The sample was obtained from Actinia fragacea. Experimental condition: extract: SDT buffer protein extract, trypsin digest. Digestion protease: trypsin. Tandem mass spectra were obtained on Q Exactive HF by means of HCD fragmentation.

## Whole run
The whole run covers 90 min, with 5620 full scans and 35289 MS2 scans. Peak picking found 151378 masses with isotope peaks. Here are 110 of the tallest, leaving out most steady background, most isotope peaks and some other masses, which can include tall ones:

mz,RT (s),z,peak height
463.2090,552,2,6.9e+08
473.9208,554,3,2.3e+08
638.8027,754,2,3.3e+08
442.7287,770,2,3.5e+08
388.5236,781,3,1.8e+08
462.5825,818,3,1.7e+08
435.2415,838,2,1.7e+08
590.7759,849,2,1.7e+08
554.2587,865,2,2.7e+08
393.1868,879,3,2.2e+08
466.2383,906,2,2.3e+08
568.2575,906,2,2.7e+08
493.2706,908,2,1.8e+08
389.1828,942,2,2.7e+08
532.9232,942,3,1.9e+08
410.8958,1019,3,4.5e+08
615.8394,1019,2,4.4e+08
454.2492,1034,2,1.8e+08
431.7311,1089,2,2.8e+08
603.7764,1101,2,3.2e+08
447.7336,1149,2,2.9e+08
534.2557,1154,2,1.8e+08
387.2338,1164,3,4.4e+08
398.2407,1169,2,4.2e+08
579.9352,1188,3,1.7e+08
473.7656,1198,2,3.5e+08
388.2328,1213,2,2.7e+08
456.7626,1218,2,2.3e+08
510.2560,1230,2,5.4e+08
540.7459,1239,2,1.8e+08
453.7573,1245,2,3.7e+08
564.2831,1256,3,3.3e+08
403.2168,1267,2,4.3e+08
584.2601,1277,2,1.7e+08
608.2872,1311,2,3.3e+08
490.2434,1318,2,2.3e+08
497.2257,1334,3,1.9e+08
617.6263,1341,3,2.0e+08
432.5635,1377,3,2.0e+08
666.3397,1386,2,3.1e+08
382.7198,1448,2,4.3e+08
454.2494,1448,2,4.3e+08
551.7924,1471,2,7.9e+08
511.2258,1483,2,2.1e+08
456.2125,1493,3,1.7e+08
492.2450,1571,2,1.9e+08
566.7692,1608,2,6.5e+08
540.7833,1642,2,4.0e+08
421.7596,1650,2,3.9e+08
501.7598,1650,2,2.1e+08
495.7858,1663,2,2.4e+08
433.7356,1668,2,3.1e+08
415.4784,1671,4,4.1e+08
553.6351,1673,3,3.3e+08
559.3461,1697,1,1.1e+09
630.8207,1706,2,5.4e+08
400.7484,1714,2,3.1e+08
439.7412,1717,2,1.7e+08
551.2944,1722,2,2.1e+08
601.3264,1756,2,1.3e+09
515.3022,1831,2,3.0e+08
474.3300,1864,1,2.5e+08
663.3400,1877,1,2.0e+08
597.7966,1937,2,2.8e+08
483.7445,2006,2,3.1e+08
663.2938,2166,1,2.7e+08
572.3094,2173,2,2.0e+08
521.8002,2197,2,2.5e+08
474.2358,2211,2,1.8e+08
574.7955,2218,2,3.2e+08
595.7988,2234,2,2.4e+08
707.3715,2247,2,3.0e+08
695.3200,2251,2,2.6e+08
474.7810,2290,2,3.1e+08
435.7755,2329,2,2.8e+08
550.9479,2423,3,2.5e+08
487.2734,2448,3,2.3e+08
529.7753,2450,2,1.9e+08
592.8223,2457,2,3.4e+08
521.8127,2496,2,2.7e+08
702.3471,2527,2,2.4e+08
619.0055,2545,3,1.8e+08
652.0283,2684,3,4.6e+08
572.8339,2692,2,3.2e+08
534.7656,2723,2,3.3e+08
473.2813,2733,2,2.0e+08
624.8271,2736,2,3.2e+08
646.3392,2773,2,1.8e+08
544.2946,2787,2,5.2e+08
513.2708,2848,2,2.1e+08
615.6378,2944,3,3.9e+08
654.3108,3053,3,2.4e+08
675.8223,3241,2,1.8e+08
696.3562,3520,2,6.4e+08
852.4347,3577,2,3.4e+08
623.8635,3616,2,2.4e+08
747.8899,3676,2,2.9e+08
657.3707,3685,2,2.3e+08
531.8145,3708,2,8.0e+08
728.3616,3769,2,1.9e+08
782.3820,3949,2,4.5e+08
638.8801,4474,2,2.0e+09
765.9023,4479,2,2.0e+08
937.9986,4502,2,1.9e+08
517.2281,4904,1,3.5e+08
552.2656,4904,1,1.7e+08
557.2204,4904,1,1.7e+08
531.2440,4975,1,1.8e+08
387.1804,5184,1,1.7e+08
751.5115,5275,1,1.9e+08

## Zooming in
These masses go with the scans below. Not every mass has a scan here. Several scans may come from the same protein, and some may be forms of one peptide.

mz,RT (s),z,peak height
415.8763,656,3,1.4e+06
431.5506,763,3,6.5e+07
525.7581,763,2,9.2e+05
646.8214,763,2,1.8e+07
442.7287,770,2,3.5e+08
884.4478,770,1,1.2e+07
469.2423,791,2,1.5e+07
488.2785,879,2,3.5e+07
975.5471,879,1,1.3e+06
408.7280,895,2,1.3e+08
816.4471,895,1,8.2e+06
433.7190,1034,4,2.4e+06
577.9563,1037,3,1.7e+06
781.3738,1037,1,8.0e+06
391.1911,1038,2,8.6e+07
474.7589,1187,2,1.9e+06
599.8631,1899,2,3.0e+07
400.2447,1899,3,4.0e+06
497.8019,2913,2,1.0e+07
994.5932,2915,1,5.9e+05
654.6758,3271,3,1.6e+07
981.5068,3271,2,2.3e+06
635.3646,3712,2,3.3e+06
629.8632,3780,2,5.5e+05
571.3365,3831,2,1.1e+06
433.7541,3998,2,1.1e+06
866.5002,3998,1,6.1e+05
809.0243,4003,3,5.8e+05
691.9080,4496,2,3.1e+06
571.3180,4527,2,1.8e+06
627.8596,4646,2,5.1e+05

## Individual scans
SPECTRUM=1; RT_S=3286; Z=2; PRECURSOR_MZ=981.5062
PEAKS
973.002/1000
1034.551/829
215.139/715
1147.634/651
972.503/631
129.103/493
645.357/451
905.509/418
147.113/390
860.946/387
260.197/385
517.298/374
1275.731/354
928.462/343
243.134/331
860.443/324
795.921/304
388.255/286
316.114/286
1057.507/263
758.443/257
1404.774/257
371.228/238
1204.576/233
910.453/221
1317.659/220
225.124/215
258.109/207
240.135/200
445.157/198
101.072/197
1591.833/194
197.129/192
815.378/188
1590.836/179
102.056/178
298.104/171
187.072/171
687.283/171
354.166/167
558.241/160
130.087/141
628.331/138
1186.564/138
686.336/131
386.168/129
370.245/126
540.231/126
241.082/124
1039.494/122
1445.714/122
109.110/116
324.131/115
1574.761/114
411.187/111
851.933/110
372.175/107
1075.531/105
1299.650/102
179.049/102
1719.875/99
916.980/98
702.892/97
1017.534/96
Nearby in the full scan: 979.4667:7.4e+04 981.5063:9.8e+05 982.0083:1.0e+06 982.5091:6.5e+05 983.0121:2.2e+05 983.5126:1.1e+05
Matched peaks: 101.07 imm. Q | 102.06 a1 | 129.10 y1-H2O | 130.09 y1-NH3 | 147.11 y1 | 187.07 int EG | 215.14 a2 | 225.12 b2-H2O | 243.13 b2 | 258.11 int QE | 260.20 y2 | 298.10 int EGE-H2O | 316.11 int EGE | 354.17 b3-H2O | 370.25 y3-H2O | 371.23 y3-NH3 | 372.18 b3 | 386.17 int QEQ | 388.26 y3 | 411.19 b4-H2O | 445.16 int EGEE | 517.30 y4 | 540.23 b5-H2O | 558.24 b5 | 628.33 y5-NH3 | 645.36 y5 | 687.28 b6 | 702.89 y11++ | 758.44 y6 | 795.92 y13++ | 815.38 b7 | 851.93 y14-NH3++ | 860.44 y14++ | 860.95 y14++ isotope | 905.51 y7 | 910.45 b8-H2O | 916.98 y15++ | 928.46 b8 | 972.50 precursor-H2O++ | 973.00 precursor-NH3++ | 1017.53 y8-NH3 | 1034.55 y8 | 1039.49 b9-H2O | 1057.51 b9 | 1147.63 y9 | 1186.56 b10-H2O | 1204.58 b10 | 1275.73 y10 | 1299.65 b11-H2O | 1317.66 b11 | 1404.77 y11 | 1445.71 b12 | 1574.76 b13 | 1590.84 y13 | 1591.83 y13 isotope | 1719.88 y14
First choice: EIEGEEKIEFIQEQLK (99%)

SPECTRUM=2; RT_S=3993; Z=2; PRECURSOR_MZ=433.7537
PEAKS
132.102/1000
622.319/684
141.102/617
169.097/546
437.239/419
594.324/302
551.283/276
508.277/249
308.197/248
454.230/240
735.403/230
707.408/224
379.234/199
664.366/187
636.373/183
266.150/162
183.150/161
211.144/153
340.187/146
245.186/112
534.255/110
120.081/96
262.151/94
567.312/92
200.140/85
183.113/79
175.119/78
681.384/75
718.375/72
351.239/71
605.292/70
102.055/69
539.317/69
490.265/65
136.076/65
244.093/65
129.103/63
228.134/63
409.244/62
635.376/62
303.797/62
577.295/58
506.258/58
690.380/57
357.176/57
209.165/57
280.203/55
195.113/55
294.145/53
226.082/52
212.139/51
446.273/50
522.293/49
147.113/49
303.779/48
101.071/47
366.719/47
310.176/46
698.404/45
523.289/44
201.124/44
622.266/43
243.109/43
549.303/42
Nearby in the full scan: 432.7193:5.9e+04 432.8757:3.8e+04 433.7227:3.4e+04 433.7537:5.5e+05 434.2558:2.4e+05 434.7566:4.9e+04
Matched peaks: 102.06 imm. E | 132.10 y1 | 141.10 a2 | 169.10 b2 | 183.15 int PL-CO | 195.11 int PP | 200.14 int NL-CO | 211.14 int PL | 226.08 int EN-H2O | 228.13 int NL | 244.09 int EN | 245.19 y2 | 266.15 b3 | 308.20 int PPL | 340.19 int PLE | 351.24 a4 | 357.18 int LEN | 379.23 b4 | 437.24 int PPLE | 454.23 int PLEN | 490.27 b5-H2O | 508.28 b5 | 551.28 int PPLEN | 567.31 int PLENL | 594.32 a6 | 605.29 b6-NH3 | 622.32 b6 | 664.37 int PPLENL | 681.38 y6-NH3 | 698.40 y6 | 707.41 a7 | 718.38 b7-NH3 | 735.40 b7
First choice: APPLENLI (98%)

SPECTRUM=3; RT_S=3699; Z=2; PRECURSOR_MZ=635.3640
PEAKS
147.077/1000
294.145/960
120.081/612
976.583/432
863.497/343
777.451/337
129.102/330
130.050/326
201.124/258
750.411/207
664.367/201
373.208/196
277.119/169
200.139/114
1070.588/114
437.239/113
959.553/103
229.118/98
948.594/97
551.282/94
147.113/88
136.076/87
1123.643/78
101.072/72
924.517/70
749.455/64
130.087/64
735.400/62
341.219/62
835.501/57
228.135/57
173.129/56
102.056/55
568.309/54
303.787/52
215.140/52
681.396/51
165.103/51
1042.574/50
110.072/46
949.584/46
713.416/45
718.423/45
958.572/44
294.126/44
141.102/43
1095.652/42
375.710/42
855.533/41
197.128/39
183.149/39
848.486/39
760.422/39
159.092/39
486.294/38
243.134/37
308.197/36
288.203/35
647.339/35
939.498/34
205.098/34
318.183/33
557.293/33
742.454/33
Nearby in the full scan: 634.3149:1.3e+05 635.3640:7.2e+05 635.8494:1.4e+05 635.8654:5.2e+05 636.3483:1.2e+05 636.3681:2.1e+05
Matched peaks: 101.07 imm. Q | 102.06 imm. E | 120.08 imm. F | 130.05 y1-NH3 | 147.08 y1 | 200.14 b2 | 215.14 int LE-CO | 228.14 int NL | 243.13 int LE | 277.12 y2-NH3 | 294.15 y2 | 308.20 int PPL | 341.22 int NLI | 375.71 b7++ | 437.24 int PPLE | 551.28 int PPLEN | 664.37 int PPLENL | 750.41 b7 | 835.50 a8 | 863.50 b8 | 958.57 b9-H2O | 959.55 b9-NH3 | 976.58 b9 | 1070.59 y9 | 1095.65 a10 | 1123.64 b10
First choice: KAPPLENLIFQ (99%)

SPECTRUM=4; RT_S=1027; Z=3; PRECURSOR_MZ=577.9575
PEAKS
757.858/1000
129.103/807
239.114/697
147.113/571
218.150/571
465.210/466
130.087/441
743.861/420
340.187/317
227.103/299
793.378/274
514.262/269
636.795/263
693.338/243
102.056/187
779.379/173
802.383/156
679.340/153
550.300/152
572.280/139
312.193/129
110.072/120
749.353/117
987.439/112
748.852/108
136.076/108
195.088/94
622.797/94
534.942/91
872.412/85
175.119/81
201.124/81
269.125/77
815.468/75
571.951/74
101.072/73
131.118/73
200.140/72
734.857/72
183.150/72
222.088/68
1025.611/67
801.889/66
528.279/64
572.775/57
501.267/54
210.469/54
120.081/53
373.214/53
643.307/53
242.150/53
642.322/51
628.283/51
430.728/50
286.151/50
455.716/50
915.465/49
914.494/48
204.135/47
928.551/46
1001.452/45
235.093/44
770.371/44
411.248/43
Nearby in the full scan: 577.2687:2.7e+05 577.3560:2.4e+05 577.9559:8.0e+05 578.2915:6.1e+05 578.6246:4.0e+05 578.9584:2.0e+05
Matched peaks: 101.07 imm. Q | 102.06 a1 | 129.10 y1-H2O | 130.09 y1-NH3 | 147.11 y1 | 200.14 y2-H2O | 201.12 y2-NH3 | 218.15 y2 | 269.13 b2-NH3 | 286.15 b2 | 373.21 y6++ | 430.73 y7++ | 514.26 b4 | 528.28 int RELE | 534.94 y13+++ | 571.95 precursor-H2O+++ | 572.28 precursor-H2O+++ isotope | 628.28 b10-NH3++ | 636.80 b10++ | 642.32 b5 | 693.34 b11++ | 748.85 b12-H2O++ | 749.35 b12-NH3++ | 757.86 b12++ | 793.38 b13++ | 872.41 b7 | 987.44 b8
First choice: ERIDQTEDRELEAK (99%)

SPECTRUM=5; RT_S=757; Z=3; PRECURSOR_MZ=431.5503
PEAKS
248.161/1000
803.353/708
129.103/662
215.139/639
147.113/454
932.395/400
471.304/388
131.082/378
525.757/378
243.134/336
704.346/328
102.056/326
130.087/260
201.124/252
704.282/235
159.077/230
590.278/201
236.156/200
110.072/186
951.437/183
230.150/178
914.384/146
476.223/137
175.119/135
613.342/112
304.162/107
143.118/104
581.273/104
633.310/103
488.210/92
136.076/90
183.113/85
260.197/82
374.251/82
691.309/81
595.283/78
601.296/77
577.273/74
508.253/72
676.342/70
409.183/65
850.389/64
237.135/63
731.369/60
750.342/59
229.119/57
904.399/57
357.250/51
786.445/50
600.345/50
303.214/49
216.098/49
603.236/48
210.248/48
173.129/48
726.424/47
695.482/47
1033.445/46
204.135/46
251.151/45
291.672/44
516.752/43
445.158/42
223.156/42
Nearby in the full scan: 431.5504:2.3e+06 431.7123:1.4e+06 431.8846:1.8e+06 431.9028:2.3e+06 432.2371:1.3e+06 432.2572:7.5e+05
Matched peaks: 102.06 imm. E | 129.10 y1-H2O | 130.09 y1-NH3 | 147.11 y1 | 215.14 a2 | 230.15 y2-H2O | 243.13 b2 | 248.16 y2 | 476.22 y8++ | 488.21 int DRES | 516.75 y9-H2O++ | 525.76 y9++ | 581.27 y10-H2O++ | 590.28 y10++ | 850.39 y7 | 951.44 y8
First choice: LEVTDRESDTK (99%)

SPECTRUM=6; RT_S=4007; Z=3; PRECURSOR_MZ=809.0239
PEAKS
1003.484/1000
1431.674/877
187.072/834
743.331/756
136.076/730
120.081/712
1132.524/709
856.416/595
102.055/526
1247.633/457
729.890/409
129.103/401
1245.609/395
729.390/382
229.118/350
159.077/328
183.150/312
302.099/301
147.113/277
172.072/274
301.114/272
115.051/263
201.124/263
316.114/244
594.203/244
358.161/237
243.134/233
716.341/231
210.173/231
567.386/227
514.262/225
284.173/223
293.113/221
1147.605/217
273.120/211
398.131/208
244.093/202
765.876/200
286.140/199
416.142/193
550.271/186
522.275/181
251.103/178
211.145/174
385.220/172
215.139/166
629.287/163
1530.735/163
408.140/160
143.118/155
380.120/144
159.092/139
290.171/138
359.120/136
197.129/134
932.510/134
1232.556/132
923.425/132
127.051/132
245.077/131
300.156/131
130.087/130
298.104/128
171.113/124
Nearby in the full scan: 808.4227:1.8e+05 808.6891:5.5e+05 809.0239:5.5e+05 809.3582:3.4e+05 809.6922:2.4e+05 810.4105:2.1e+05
Matched peaks: 102.06 imm. E | 115.05 b2 | 120.08 imm. F | 129.10 y1-H2O | 130.09 y1-NH3 | 136.08 imm. Y | 143.12 int AV-CO | 147.11 y1 | 159.08 int GE-CO | 171.11 int AV | 172.07 b3 | 187.07 int GE | 215.14 int EL-CO | 243.13 int EL | 244.09 int GGE | 245.08 int ED | 273.12 a4 | 284.17 y2 | 286.14 int DAV | 293.11 int YE | 298.10 int EDA-H2O | 300.16 int GEL | 301.11 b4 | 302.10 int GED | 316.11 int EDA | 359.12 int NDE | 385.22 y3 | 398.13 b5-H2O | 408.14 int EDY | 416.14 b5 | 514.26 y4 | 629.29 y5 | 716.34 y12++ | 743.33 y6 | 765.88 y13++ | 856.42 y7 | 923.43 y16++ | 1003.48 y8 | 1132.52 y9 | 1245.61 y10 | 1431.67 y12 | 1530.74 y13
First choice: GGGEDYEDAVGELEFLNDETHK picked at isotope +1 (99%)

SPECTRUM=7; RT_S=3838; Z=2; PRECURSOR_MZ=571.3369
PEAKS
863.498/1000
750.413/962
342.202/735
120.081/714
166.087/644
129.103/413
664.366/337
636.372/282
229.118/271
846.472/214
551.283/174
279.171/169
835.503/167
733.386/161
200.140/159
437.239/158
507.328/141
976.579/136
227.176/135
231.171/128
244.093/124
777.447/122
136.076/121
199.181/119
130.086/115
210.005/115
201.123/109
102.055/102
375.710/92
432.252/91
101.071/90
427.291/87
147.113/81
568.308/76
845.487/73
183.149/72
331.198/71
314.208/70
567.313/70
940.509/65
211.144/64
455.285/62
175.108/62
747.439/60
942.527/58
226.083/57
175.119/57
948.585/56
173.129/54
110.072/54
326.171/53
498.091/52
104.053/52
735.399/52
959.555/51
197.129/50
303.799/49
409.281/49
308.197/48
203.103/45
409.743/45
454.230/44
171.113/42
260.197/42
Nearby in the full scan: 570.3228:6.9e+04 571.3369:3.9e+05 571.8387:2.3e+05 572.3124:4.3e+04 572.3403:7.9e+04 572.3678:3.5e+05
Against scan 3, this peptide measures about 128.05 Da lighter. Shared peaks include scan 3's b2, b7, b7++, b8 and b9. Moved by the same mass: scan 3's y2 to 166.09 (y1 here), y9 to 942.53 (y8 here).
Matched peaks: 102.06 imm. E | 120.08 imm. F | 166.09 y1 | 183.15 int PL-CO | 199.18 int LI-CO | 200.14 b2 | 211.14 int PL | 226.08 int EN-H2O | 227.18 int LI | 244.09 int EN | 279.17 y2 | 308.20 int PPL | 375.71 b7++ | 432.25 b8++ | 437.24 int PPLE | 454.23 int PLEN | 507.33 b5 | 551.28 int PPLEN | 567.31 int PLENL | 636.37 b6 | 664.37 int PPLENL | 733.39 b7-NH3 | 750.41 b7 | 835.50 a8 | 846.47 b8-NH3 | 863.50 b8 | 942.53 y8 | 948.59 a9 | 959.56 b9-NH3 | 976.58 b9
First choice: KAPPLENLIF (99%)

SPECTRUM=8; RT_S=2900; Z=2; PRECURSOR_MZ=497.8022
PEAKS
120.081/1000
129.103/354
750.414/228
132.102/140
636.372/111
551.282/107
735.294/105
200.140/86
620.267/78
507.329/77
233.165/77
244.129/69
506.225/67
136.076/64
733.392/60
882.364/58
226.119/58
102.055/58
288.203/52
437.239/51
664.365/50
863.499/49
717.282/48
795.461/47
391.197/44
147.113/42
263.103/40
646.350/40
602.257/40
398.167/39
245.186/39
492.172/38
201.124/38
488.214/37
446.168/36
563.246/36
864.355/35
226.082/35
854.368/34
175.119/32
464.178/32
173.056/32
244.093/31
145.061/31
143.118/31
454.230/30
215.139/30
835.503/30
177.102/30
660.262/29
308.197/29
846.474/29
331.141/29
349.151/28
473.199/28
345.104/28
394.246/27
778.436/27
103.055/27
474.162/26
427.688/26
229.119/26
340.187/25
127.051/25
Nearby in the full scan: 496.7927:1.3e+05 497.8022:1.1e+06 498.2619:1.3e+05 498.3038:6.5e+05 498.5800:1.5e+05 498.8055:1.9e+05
Against scan 2, the neutral mass is about 128.10 Da heavier. Recurring here: scan 2's y1 and y2. Shifted by that mass: that scan's b3 to 394.25 (b4 here), b4 to 507.33 (b5 here), b5 to 636.37 (b6 here), b6 to 750.41 (b7 here), b7 to 863.50 (b8 here).
Matched peaks: 102.06 imm. E | 132.10 y1 | 200.14 b2 | 245.19 y2 | 308.20 int PPL | 340.19 int PLE | 394.25 b4 | 437.24 int PPLE | 454.23 int PLEN | 507.33 b5 | 551.28 int PPLEN | 636.37 b6 | 664.37 int PPLENL | 733.39 b7-NH3 | 750.41 b7 | 778.44 y7-NH3 | 795.46 y7 | 835.50 a8 | 846.47 b8-NH3 | 863.50 b8
First choice: KAPPLENLI (99%)

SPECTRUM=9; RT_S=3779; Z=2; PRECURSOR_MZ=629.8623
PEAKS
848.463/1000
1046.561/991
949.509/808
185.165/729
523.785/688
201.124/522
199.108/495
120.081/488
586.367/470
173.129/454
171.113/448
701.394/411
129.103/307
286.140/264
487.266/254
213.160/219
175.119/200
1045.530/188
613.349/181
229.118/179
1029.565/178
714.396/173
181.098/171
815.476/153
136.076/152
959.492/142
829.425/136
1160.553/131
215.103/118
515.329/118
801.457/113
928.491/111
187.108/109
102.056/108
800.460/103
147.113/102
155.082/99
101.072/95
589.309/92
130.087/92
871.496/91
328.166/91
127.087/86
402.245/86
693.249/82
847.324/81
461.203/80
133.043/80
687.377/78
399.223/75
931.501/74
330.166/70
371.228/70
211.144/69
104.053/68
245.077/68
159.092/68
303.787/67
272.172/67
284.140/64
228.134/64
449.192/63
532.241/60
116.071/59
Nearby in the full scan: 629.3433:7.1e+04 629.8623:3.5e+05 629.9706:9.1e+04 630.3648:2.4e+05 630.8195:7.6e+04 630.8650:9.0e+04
Matched peaks: 120.08 imm. F | 171.11 int PT-CO | 175.12 y1 | 181.10 int PT-H2O | 185.17 a2 | 199.11 int PT | 211.14 int IP | 213.16 b2 | 228.13 int LN | 402.25 y3 | 461.20 int PTFD | 515.33 y4 | 523.79 y9++ | 532.24 int PTFDA | 586.37 y5 | 701.39 y6 | 848.46 y7 | 931.50 y8-H2O | 949.51 y8 | 1046.56 y9
First choice: VIPTFDALNLR (99%)

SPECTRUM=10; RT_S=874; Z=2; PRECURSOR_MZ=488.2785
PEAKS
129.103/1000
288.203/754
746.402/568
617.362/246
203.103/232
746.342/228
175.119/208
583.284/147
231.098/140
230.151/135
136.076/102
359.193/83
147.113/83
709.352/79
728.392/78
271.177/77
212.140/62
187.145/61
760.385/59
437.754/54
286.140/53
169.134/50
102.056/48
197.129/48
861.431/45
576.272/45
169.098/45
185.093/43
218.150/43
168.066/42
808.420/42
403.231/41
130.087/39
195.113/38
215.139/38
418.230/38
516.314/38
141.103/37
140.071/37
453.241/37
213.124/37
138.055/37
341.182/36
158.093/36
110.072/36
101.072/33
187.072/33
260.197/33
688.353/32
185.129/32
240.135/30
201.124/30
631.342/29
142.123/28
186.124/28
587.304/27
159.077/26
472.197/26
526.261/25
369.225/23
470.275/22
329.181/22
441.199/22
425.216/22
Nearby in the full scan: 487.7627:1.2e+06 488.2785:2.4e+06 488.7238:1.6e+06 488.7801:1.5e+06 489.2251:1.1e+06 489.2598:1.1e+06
Matched peaks: 102.06 imm. E | 158.09 y1-NH3 | 175.12 y1 | 187.15 int TL-CO | 197.13 int TL-H2O | 203.10 int ET-CO | 212.14 b2-H2O | 213.12 b2-NH3 | 215.14 int TL | 230.15 b2 | 231.10 int ET | 271.18 y2-NH3 | 288.20 y2 | 341.18 b3-H2O | 359.19 b3 | 403.23 y3 | 437.75 y7++ | 516.31 y4 | 617.36 y5 | 688.35 b6 | 728.39 y6-H2O | 746.40 y6
First choice: TKETLDIR (99%)

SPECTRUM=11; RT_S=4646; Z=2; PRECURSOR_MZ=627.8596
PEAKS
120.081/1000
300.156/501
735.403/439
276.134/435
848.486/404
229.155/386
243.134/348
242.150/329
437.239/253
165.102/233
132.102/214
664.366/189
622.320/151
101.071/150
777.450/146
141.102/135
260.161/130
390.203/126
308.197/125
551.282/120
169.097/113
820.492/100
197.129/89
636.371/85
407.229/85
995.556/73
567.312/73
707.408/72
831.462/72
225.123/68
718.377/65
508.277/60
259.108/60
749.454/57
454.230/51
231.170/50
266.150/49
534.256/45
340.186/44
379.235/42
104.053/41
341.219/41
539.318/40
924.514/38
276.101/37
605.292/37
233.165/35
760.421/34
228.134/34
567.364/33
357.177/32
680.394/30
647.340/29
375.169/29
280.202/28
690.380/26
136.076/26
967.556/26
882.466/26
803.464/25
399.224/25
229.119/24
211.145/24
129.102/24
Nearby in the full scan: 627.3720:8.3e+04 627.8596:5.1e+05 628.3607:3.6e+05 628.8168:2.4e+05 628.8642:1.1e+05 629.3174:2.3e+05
Compared with scan 2, the neutral mass is about 388.21 Da heavier. The peaks in common include scan 2's b2, b3, b4, b5, b6, b7 and y1.
Matched peaks: 101.07 imm. Q | 120.08 imm. F | 132.10 y1 | 141.10 a2 | 169.10 b2 | 211.15 int PL | 228.13 int NL | 242.15 y2-H2O | 243.13 y2-NH3 | 260.16 y2 | 266.15 b3 | 276.13 int FQ | 308.20 int PPL | 340.19 int PLE | 341.22 int NLI | 357.18 int LEN | 379.24 b4 | 390.20 y3-NH3 | 407.23 y3 | 437.24 int PPLE | 454.23 int PLEN | 508.28 b5 | 551.28 int PPLEN | 567.31 int PLENL | 605.29 b6-NH3 | 622.32 b6 | 664.37 int PPLENL | 680.39 int PLENLI | 707.41 a7 | 718.38 b7-NH3 | 735.40 b7 | 820.49 a8 | 831.46 b8-NH3 | 848.49 b8 | 967.56 a9 | 995.56 b9
First choice: APPLENLIFQI (99%)

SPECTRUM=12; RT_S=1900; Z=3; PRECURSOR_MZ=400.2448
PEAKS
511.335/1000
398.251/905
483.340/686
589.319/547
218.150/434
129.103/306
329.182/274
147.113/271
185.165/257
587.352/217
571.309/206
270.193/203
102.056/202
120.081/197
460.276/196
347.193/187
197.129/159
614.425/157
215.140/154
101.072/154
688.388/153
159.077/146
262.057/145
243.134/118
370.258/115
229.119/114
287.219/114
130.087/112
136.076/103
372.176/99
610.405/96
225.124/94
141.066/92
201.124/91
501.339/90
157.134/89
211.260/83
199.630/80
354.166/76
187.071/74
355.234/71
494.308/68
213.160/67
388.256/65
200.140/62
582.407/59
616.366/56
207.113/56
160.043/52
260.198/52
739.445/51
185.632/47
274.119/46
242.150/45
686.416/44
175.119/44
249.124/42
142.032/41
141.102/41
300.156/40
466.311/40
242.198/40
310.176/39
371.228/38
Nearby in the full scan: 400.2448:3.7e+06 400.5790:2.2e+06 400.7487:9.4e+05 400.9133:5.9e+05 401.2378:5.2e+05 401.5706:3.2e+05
Matched peaks: 101.07 imm. Q | 102.06 imm. E | 129.10 y1-H2O | 130.09 y1-NH3 | 147.11 y1 | 185.17 int LV-CO | 199.63 b3++ | 200.14 y2-H2O | 201.12 y2-NH3 | 213.16 int LV | 215.14 int EI-CO | 218.15 y2 | 225.12 int EI-H2O | 229.12 int VE | 242.15 int IQ | 242.20 a2 | 243.13 int EI | 270.19 b2 | 329.18 y3-H2O | 347.19 y3 | 354.17 int EIE-H2O | 355.23 int IQL | 370.26 a3 | 372.18 int EIE | 398.25 b3 | 460.28 y4 | 483.34 a4 | 494.31 b4-NH3 | 511.34 b4 | 571.31 y5-H2O | 582.41 a5 | 589.32 y5 | 610.41 b5 | 688.39 y6 | 739.45 b6
First choice: RIQLVEIEAK (99%)

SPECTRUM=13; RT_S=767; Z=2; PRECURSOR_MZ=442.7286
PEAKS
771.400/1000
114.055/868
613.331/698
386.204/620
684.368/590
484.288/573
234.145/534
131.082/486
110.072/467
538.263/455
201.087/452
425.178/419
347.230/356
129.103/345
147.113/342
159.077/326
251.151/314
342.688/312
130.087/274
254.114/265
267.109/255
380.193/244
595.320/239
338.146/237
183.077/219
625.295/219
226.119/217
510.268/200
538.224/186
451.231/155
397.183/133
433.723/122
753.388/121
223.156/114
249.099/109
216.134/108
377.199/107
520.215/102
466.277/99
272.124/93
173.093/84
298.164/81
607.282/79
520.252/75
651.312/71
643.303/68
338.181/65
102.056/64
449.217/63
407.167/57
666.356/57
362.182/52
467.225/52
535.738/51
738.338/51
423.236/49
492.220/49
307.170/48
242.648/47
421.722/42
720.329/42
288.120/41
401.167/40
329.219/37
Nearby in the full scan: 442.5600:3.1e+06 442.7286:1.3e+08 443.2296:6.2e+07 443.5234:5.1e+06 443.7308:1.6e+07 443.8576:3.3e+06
Matched peaks: 102.06 imm. E | 110.07 imm. H | 114.06 b1 | 129.10 y1-H2O | 130.09 y1-NH3 | 131.08 int SA-CO | 147.11 y1 | 159.08 int SA | 173.09 a2 | 183.08 b2-H2O | 201.09 b2 | 216.13 y2-H2O | 223.16 int HL-CO | 234.15 y2 | 242.65 y4++ | 249.10 int EH-H2O | 251.15 int HL | 254.11 b3-H2O | 267.11 int EH | 272.12 b3 | 288.12 int SAE | 298.16 y5-H2O++ | 307.17 y5++ | 329.22 y3-H2O | 338.15 int AEH | 338.18 int HLS | 342.69 y6++ | 347.23 y3 | 362.18 int EHL-H2O | 377.20 y7-H2O++ | 380.19 int EHL | 386.20 y7++ | 401.17 b4 | 425.18 int SAEH | 433.72 precursor-H2O++ | 451.23 int AEHL | 466.28 y4-H2O | 467.23 int EHLS | 484.29 y4 | 520.22 b5-H2O | 538.22 b5 | 595.32 y5-H2O | 613.33 y5 | 651.31 b6 | 666.36 y6-H2O | 684.37 y6 | 720.33 b7-H2O | 738.34 b7 | 753.39 y7-H2O | 771.40 y7
First choice: (+42.01)-ASAEHLSK (99%)

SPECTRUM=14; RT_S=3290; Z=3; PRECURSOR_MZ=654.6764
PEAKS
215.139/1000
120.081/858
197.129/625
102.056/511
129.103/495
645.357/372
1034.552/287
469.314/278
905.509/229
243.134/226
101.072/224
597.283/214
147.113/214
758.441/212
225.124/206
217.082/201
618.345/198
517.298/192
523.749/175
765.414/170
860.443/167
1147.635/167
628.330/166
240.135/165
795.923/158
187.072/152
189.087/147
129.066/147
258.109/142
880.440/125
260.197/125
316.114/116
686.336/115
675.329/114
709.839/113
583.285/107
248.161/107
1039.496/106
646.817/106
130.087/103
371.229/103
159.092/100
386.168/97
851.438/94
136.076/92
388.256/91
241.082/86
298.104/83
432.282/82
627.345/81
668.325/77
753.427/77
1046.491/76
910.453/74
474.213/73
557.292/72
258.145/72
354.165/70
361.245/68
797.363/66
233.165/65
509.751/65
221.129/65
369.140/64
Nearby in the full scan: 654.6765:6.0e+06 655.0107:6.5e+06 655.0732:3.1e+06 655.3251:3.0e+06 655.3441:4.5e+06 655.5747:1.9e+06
The same neutral mass as scan 1, at another charge and at about the same time. Shared peaks include scan 1's y4, y5, y6, y7, y8, y9, y13++ and y14++.
Matched peaks: 101.07 imm. Q | 102.06 a1 | 120.08 imm. F | 129.10 y1-H2O | 130.09 y1-NH3 | 147.11 y1 | 187.07 int EG | 215.14 a2 | 225.12 b2-H2O | 240.14 int EK-H2O | 243.13 b2 | 258.11 int QE | 258.15 int EK | 260.20 y2 | 298.10 int EGE-H2O | 316.11 int EGE | 354.17 b3-H2O | 371.23 y3-NH3 | 386.17 int QEQ | 388.26 y3 | 517.30 y4 | 627.35 y5-H2O | 628.33 y5-NH3 | 645.36 y5 | 758.44 y6 | 795.92 y13++ | 797.36 b7-H2O | 851.44 y14-H2O++ | 860.44 y14++ | 905.51 y7 | 910.45 b8-H2O | 1034.55 y8 | 1039.50 b9-H2O | 1147.64 y9
First choice: EIEGEEKIEFIQEQLK (99%)

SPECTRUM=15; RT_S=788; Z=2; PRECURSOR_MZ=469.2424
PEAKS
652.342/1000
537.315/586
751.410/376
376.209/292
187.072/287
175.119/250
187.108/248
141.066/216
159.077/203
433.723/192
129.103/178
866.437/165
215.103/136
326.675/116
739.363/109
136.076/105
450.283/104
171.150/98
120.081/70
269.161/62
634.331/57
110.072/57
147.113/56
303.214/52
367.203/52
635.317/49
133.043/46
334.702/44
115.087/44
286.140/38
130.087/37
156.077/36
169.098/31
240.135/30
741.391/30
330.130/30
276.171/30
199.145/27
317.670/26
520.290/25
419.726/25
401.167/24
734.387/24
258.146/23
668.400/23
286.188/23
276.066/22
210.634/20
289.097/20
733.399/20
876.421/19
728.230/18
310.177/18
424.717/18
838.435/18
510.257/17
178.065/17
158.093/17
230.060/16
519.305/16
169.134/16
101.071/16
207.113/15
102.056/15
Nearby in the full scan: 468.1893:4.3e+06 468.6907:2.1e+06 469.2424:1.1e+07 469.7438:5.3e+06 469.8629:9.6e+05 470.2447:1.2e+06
Matched peaks: 120.08 imm. F | 158.09 y1-NH3 | 159.08 a2 | 175.12 y1 | 187.07 b2 | 187.11 int DV-CO | 215.10 int DV | 258.15 a3 | 269.16 y4++ | 276.17 int FK | 286.14 b3 | 286.19 y2-NH3 | 303.21 y2 | 317.67 y5-H2O++ | 326.68 y5++ | 330.13 int DVD | 367.20 y6-H2O++ | 376.21 y6++ | 401.17 b4 | 424.72 y7-H2O++ | 433.72 y7++ | 450.28 y3 | 519.31 y4-H2O | 520.29 y4-NH3 | 537.32 y4 | 634.33 y5-H2O | 635.32 y5-NH3 | 652.34 y5 | 733.40 y6-H2O | 734.39 y6-NH3 | 751.41 y6 | 866.44 y7
First choice: ADVDSFKR (99%)

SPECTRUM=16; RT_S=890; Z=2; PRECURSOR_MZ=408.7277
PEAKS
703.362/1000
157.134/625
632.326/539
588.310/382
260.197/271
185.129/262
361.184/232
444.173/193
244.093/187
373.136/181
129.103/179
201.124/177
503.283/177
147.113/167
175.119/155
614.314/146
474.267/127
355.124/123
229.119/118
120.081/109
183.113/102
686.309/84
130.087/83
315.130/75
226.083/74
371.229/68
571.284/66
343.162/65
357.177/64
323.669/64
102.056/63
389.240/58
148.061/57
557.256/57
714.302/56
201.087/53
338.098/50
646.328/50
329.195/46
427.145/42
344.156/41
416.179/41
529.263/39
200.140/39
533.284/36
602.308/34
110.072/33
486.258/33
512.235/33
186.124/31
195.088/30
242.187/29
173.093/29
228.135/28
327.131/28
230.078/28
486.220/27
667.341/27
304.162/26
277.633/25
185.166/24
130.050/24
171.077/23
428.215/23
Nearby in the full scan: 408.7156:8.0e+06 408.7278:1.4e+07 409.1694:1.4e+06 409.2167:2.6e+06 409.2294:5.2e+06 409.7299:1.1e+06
Matched peaks: 102.06 imm. E | 129.10 y1-H2O | 130.09 y1-NH3 | 147.11 y1 | 157.13 a2 | 173.09 int AE-CO | 185.13 b2 | 201.09 int AE | 226.08 int EN-H2O | 242.19 y2-H2O | 244.09 int EN | 260.20 y2 | 315.13 int AEN | 355.12 int ENE-H2O | 357.18 int NEL | 371.23 y3-H2O | 373.14 int ENE | 389.24 y3 | 428.22 b4 | 444.17 int AENE | 486.22 int ENEL | 486.26 y4-NH3 | 503.28 y4 | 529.26 a5 | 557.26 b5 | 614.31 y5-H2O | 632.33 y5 | 703.36 y6
First choice: LAENELK (99%)

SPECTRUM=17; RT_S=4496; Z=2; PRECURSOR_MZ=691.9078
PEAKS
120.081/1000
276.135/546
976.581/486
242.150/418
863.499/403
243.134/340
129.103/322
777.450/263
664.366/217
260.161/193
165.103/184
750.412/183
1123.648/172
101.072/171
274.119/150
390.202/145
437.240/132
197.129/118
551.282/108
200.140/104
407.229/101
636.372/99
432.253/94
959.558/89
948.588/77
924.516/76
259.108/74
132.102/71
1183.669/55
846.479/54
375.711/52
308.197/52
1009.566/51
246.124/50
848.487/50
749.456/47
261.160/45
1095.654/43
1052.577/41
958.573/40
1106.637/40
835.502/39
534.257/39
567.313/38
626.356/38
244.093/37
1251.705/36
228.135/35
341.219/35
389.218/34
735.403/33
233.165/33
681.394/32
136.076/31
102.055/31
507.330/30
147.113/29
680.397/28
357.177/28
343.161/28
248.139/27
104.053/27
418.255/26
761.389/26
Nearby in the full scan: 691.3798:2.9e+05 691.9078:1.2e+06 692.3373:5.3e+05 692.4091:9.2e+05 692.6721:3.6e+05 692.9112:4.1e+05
Relative to scan 3, this peptide measures about 113.09 Da heavier. The peaks in common include that scan's b2, b7, b7++, b8, b9 and b10. Moved by the same mass: scan 3's y1 to 260.16 (y2 here), y2 to 407.23 (y3 here), y9 to 1183.67 (y10 here).
Matched peaks: 101.07 imm. Q | 102.06 imm. E | 120.08 imm. F | 132.10 y1 | 200.14 b2 | 228.14 int NL | 233.17 int IF-CO | 242.15 y2-H2O | 243.13 y2-NH3 | 244.09 int EN | 248.14 int FQ-CO | 260.16 y2 | 261.16 int IF | 276.14 int FQ | 308.20 int PPL | 341.22 int NLI | 357.18 int LEN | 375.71 b7++ | 389.22 y3-H2O | 390.20 y3-NH3 | 407.23 y3 | 432.25 b8++ | 437.24 int PPLE | 507.33 b5 | 551.28 int PPLEN | 567.31 int PLENL | 626.36 b11++ | 636.37 b6 | 664.37 int PPLENL | 680.40 int PLENLI | 750.41 b7 | 835.50 a8 | 846.48 b8-NH3 | 863.50 b8 | 948.59 a9 | 958.57 b9-H2O | 959.56 b9-NH3 | 976.58 b9 | 1095.65 a10 | 1123.65 b10 | 1183.67 y10 | 1251.71 b11
First choice: KAPPLENLIFQI (99%)

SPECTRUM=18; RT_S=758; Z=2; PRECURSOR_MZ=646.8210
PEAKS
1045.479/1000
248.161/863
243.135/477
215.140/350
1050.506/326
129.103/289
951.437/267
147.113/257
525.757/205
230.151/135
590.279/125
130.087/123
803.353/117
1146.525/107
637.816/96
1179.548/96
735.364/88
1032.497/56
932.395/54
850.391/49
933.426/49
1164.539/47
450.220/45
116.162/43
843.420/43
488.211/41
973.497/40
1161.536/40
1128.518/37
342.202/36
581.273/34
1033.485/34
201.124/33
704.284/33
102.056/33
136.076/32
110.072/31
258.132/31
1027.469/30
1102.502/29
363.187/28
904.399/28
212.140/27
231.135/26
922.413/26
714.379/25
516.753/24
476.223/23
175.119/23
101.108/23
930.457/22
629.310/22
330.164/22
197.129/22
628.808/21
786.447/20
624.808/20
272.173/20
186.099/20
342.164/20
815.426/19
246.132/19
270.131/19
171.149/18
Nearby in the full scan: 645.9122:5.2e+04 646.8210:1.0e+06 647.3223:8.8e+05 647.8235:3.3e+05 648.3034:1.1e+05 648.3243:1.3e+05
The same neutral mass as scan 5, at another charge and at about the same time. Shared peaks include that scan's b2, y1, y2, y7, y8, y8++, y9++ and y10++.
Matched peaks: 101.11 imm. K | 102.06 imm. E | 129.10 y1-H2O | 130.09 y1-NH3 | 147.11 y1 | 201.12 int VT | 215.14 a2 | 230.15 y2-H2O | 231.14 y2-NH3 | 243.14 b2 | 248.16 y2 | 330.16 int EVT | 342.20 b3 | 363.19 y3 | 450.22 y4 | 476.22 y8++ | 488.21 int DRES | 516.75 y9-H2O++ | 525.76 y9++ | 581.27 y10-H2O++ | 590.28 y10++ | 637.82 precursor-H2O++ | 714.38 b6 | 735.36 y6 | 815.43 a7 | 843.42 b7 | 850.39 y7 | 930.46 b8 | 933.43 y8-H2O | 951.44 y8 | 1027.47 b9-H2O | 1032.50 y9-H2O | 1033.49 y9-NH3 | 1045.48 b9 | 1050.51 y9 | 1128.52 b10-H2O | 1146.53 b10 | 1161.54 y10-H2O | 1179.55 y10
First choice: LEVTDRESDTK (99%)

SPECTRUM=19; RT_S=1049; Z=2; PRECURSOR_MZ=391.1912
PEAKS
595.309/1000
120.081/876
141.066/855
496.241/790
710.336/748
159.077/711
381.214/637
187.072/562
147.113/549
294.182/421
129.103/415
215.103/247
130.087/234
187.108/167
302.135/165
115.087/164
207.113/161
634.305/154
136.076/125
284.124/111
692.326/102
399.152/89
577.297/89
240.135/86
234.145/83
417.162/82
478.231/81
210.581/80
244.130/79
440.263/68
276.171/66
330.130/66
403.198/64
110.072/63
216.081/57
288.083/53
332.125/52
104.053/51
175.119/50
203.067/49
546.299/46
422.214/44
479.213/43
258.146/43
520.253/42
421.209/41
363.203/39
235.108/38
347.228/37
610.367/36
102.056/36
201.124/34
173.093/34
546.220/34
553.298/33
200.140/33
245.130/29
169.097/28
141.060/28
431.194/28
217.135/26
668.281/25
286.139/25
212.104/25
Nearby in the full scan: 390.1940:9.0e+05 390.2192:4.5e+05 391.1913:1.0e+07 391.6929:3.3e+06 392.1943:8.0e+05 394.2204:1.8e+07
Against scan 15, the neutral mass is about 156.10 Da lighter. Shared peaks include scan 15's b2 and b3. Moved by the same mass: that scan's y2 to 147.11 (y1 here), y3 to 294.18 (y2 here), y4 to 381.21 (y3 here), y5 to 496.24 (y4 here), y6 to 595.31 (y5 here).
Matched peaks: 120.08 imm. F | 129.10 y1-H2O | 130.09 y1-NH3 | 147.11 y1 | 159.08 a2 | 187.07 b2 | 187.11 int DV-CO | 203.07 int DS | 207.11 int SF-CO | 215.10 int DV | 235.11 int SF | 258.15 a3 | 276.17 y2-H2O | 284.12 int VDS-H2O | 286.14 b3 | 294.18 y2 | 302.14 int VDS | 330.13 int DVD | 363.20 y3-H2O | 381.21 y3 | 417.16 int DVDS | 478.23 y4-H2O | 479.21 y4-NH3 | 496.24 y4 | 577.30 y5-H2O | 595.31 y5 | 692.33 y6-H2O | 710.34 y6
First choice: ADVDSFK (99%)

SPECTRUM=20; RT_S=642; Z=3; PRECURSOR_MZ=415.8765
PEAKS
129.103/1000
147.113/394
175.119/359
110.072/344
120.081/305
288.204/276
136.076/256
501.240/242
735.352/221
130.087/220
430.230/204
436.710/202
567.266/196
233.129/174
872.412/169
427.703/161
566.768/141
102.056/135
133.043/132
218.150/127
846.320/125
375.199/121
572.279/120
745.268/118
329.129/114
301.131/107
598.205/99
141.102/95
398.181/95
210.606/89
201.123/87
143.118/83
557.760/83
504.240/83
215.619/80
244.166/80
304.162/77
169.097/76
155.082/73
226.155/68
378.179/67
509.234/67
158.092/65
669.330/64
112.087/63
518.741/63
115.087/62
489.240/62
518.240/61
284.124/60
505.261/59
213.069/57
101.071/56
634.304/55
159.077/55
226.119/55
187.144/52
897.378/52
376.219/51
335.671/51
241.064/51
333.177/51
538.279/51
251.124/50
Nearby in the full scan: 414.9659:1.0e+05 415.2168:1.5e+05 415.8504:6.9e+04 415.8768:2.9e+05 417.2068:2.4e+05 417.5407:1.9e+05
Matched peaks: 102.06 imm. E | 110.07 imm. H | 129.10 y1-H2O | 130.09 y1-NH3 | 136.08 imm. Y | 147.11 y1 | 201.12 y2-NH3 | 218.15 y2 | 376.22 y4 | 378.18 y10+++ | 398.18 int PYH | 427.70 y8-H2O++ | 436.71 y8++ | 505.26 y5 | 509.23 y9-H2O++ | 518.24 y9++ | 518.74 y9++ isotope | 557.76 y10-H2O++ | 566.77 y10++ | 567.27 y10++ isotope | 634.30 y6 | 735.35 y7 | 872.41 y8
First choice: IPYHTEEGTAK (99%)

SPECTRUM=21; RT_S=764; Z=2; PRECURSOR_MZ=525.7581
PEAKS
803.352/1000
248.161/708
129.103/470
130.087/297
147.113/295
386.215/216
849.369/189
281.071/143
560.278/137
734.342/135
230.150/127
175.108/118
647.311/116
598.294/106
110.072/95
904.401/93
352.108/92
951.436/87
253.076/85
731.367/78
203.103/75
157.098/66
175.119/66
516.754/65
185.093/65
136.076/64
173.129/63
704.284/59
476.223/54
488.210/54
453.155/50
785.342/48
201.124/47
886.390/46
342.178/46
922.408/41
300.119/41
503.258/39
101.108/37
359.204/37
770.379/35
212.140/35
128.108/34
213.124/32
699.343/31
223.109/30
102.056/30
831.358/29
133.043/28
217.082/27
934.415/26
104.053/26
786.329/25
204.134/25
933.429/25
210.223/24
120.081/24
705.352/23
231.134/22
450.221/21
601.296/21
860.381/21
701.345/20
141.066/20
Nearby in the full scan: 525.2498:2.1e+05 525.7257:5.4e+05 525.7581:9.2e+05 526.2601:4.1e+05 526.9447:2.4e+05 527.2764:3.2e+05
Compared with scan 18, this peptide measures about 242.13 Da lighter. The two peak together, so the shorter may have broken off the longer in the ion source. The peaks in common include scan 18's y1, y2, y4, y8 and y8++. Moved by the same mass: that scan's b7 to 601.30 (b5 here), b9 to 803.35 (b7 here), b10 to 904.40 (b8 here).
Matched peaks: 101.11 imm. K | 102.06 imm. E | 129.10 y1-H2O | 130.09 y1-NH3 | 147.11 y1 | 173.13 a2 | 201.12 b2 | 217.08 int TD | 230.15 y2-H2O | 231.13 y2-NH3 | 248.16 y2 | 450.22 y4 | 476.22 y8++ | 488.21 int DRES | 516.75 precursor-H2O++ | 601.30 b5 | 785.34 b7-H2O | 786.33 b7-NH3 | 803.35 b7 | 886.39 b8-H2O | 904.40 b8 | 933.43 y8-H2O | 934.42 y8-NH3 | 951.44 y8
First choice: VTDRESDTK (99%)

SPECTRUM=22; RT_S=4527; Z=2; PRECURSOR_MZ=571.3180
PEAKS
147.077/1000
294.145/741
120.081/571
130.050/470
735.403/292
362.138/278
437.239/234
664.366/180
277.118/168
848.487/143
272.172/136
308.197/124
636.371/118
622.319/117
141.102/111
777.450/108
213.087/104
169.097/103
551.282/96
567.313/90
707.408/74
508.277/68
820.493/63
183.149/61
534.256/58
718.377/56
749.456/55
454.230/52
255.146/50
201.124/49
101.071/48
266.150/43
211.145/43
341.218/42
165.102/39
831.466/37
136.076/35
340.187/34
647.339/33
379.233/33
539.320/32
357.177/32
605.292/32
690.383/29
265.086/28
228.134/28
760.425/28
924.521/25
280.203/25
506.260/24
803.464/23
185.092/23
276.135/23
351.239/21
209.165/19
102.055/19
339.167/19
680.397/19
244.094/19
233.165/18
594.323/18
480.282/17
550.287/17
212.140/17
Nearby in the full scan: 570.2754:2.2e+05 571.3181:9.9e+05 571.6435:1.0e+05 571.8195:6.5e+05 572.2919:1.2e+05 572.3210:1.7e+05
Compared with scan 11, the neutral mass is about 113.08 Da lighter. Recurring here: scan 11's b2, b3, b4, b5, b6, b7 and b8. Shifted by that mass: scan 11's y2 to 147.08 (y1 here), y3 to 294.15 (y2 here).
Matched peaks: 101.07 imm. Q | 102.06 imm. E | 120.08 imm. F | 130.05 y1-NH3 | 141.10 a2 | 147.08 y1 | 169.10 b2 | 183.15 int PL-CO | 211.15 int PL | 228.13 int NL | 244.09 int EN | 266.15 b3 | 276.14 y2-H2O | 277.12 y2-NH3 | 294.15 y2 | 308.20 int PPL | 339.17 int LEN-H2O | 340.19 int PLE | 341.22 int NLI | 351.24 a4 | 357.18 int LEN | 379.23 b4 | 437.24 int PPLE | 454.23 int PLEN | 480.28 a5 | 508.28 b5 | 551.28 int PPLEN | 567.31 int PLENL | 594.32 a6 | 605.29 b6-NH3 | 622.32 b6 | 664.37 int PPLENL | 680.40 int PLENLI | 707.41 a7 | 718.38 b7-NH3 | 735.40 b7 | 820.49 a8 | 831.47 b8-NH3 | 848.49 b8
First choice: APPLENLIFQ (99%)

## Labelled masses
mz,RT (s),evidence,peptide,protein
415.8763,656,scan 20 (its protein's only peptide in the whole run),IPYHTEEGTAK,Sodium/calcium exchanger 1-like (A0A6P8IEH8) (rests on one peptide)
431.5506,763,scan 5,LEVTDRESDTK,Tropomyosin-1-like (A0A6P8J419)
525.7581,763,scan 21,VTDRESDTK,Tropomyosin-1-like (A0A6P8J419)
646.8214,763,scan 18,LEVTDRESDTK,Tropomyosin-1-like (A0A6P8J419)
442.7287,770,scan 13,(+42.01)-ASAEHLSK,Tropomyosin-1-like (A0A6P8J419)
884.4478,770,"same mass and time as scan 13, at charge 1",(+42.01)-ASAEHLSK,Tropomyosin-1-like (A0A6P8J419)
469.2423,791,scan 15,ADVDSFKR,Tropomyosin-1-like (A0A6P8J419)
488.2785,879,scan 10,TKETLDIR,Tropomyosin-1-like (A0A6P8J419)
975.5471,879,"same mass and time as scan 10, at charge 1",TKETLDIR,Tropomyosin-1-like (A0A6P8J419)
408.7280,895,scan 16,LAENELK,Tropomyosin-1-like (A0A6P8J419)
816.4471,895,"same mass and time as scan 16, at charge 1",LAENELK,Tropomyosin-1-like (A0A6P8J419)
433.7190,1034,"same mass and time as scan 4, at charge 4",ERIDQTEDRELEAK,Tropomyosin-1-like (A0A6P8J419)
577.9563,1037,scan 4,ERIDQTEDRELEAK,Tropomyosin-1-like (A0A6P8J419)
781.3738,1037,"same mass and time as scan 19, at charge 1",ADVDSFK,Tropomyosin-1-like (A0A6P8J419)
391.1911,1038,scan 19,ADVDSFK,Tropomyosin-1-like (A0A6P8J419)
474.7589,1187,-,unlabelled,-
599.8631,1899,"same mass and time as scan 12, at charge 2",RIQLVEIEAK,Tropomyosin-1-like (A0A6P8J419)
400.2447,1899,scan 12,RIQLVEIEAK,Tropomyosin-1-like (A0A6P8J419)
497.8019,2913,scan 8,KAPPLENLI,Tropomyosin-1-like (A0A6P8J419)
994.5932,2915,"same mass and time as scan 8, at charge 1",KAPPLENLI,Tropomyosin-1-like (A0A6P8J419)
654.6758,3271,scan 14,EIEGEEKIEFIQEQLK,Tropomyosin-1-like (A0A6P8J419)
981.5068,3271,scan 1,EIEGEEKIEFIQEQLK,Tropomyosin-1-like (A0A6P8J419)
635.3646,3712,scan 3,KAPPLENLIFQ,Tropomyosin-1-like (A0A6P8J419)
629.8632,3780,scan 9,VIPTFDALNLR,RNA helicase (A0A6P8IMB1)
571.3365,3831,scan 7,KAPPLENLIF,Tropomyosin-1-like (A0A6P8J419)
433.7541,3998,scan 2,APPLENLI,Tropomyosin-1-like (A0A6P8J419)
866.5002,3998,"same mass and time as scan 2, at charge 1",APPLENLI,Tropomyosin-1-like (A0A6P8J419)
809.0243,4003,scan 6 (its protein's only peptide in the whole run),GGGEDYEDAVGELEFLNDETHK picked at isotope +1,Sodium/calcium exchanger 1-like (A0A6P8IEH8) (rests on one peptide)
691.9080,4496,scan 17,KAPPLENLIFQI,Tropomyosin-1-like (A0A6P8J419)
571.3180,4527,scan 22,APPLENLIFQ,Tropomyosin-1-like (A0A6P8J419)
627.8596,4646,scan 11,APPLENLIFQI,Tropomyosin-1-like (A0A6P8J419)

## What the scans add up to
- Scans 1, 2, 3, 4, 5, 7, 8, 10, 11, 12, 13, 14, 15, 16, 17, 18, 19, 21 and 22: 17 peptides of Tropomyosin-1-like (LOC116306804, A0A6P8J419, Actinia tenebrosa). These scans cover residues 2-9, 19-32, 47-64, 66-73, 94-104, 126-132, 182-197 and 209-220 of its 252 residues.
- Scans 6 and 20: 2 peptides of Sodium/calcium exchanger 1-like (LOC116300535, A0A6P8IEH8, Actinia tenebrosa). These scans cover residues 568-600 of its 921 residues.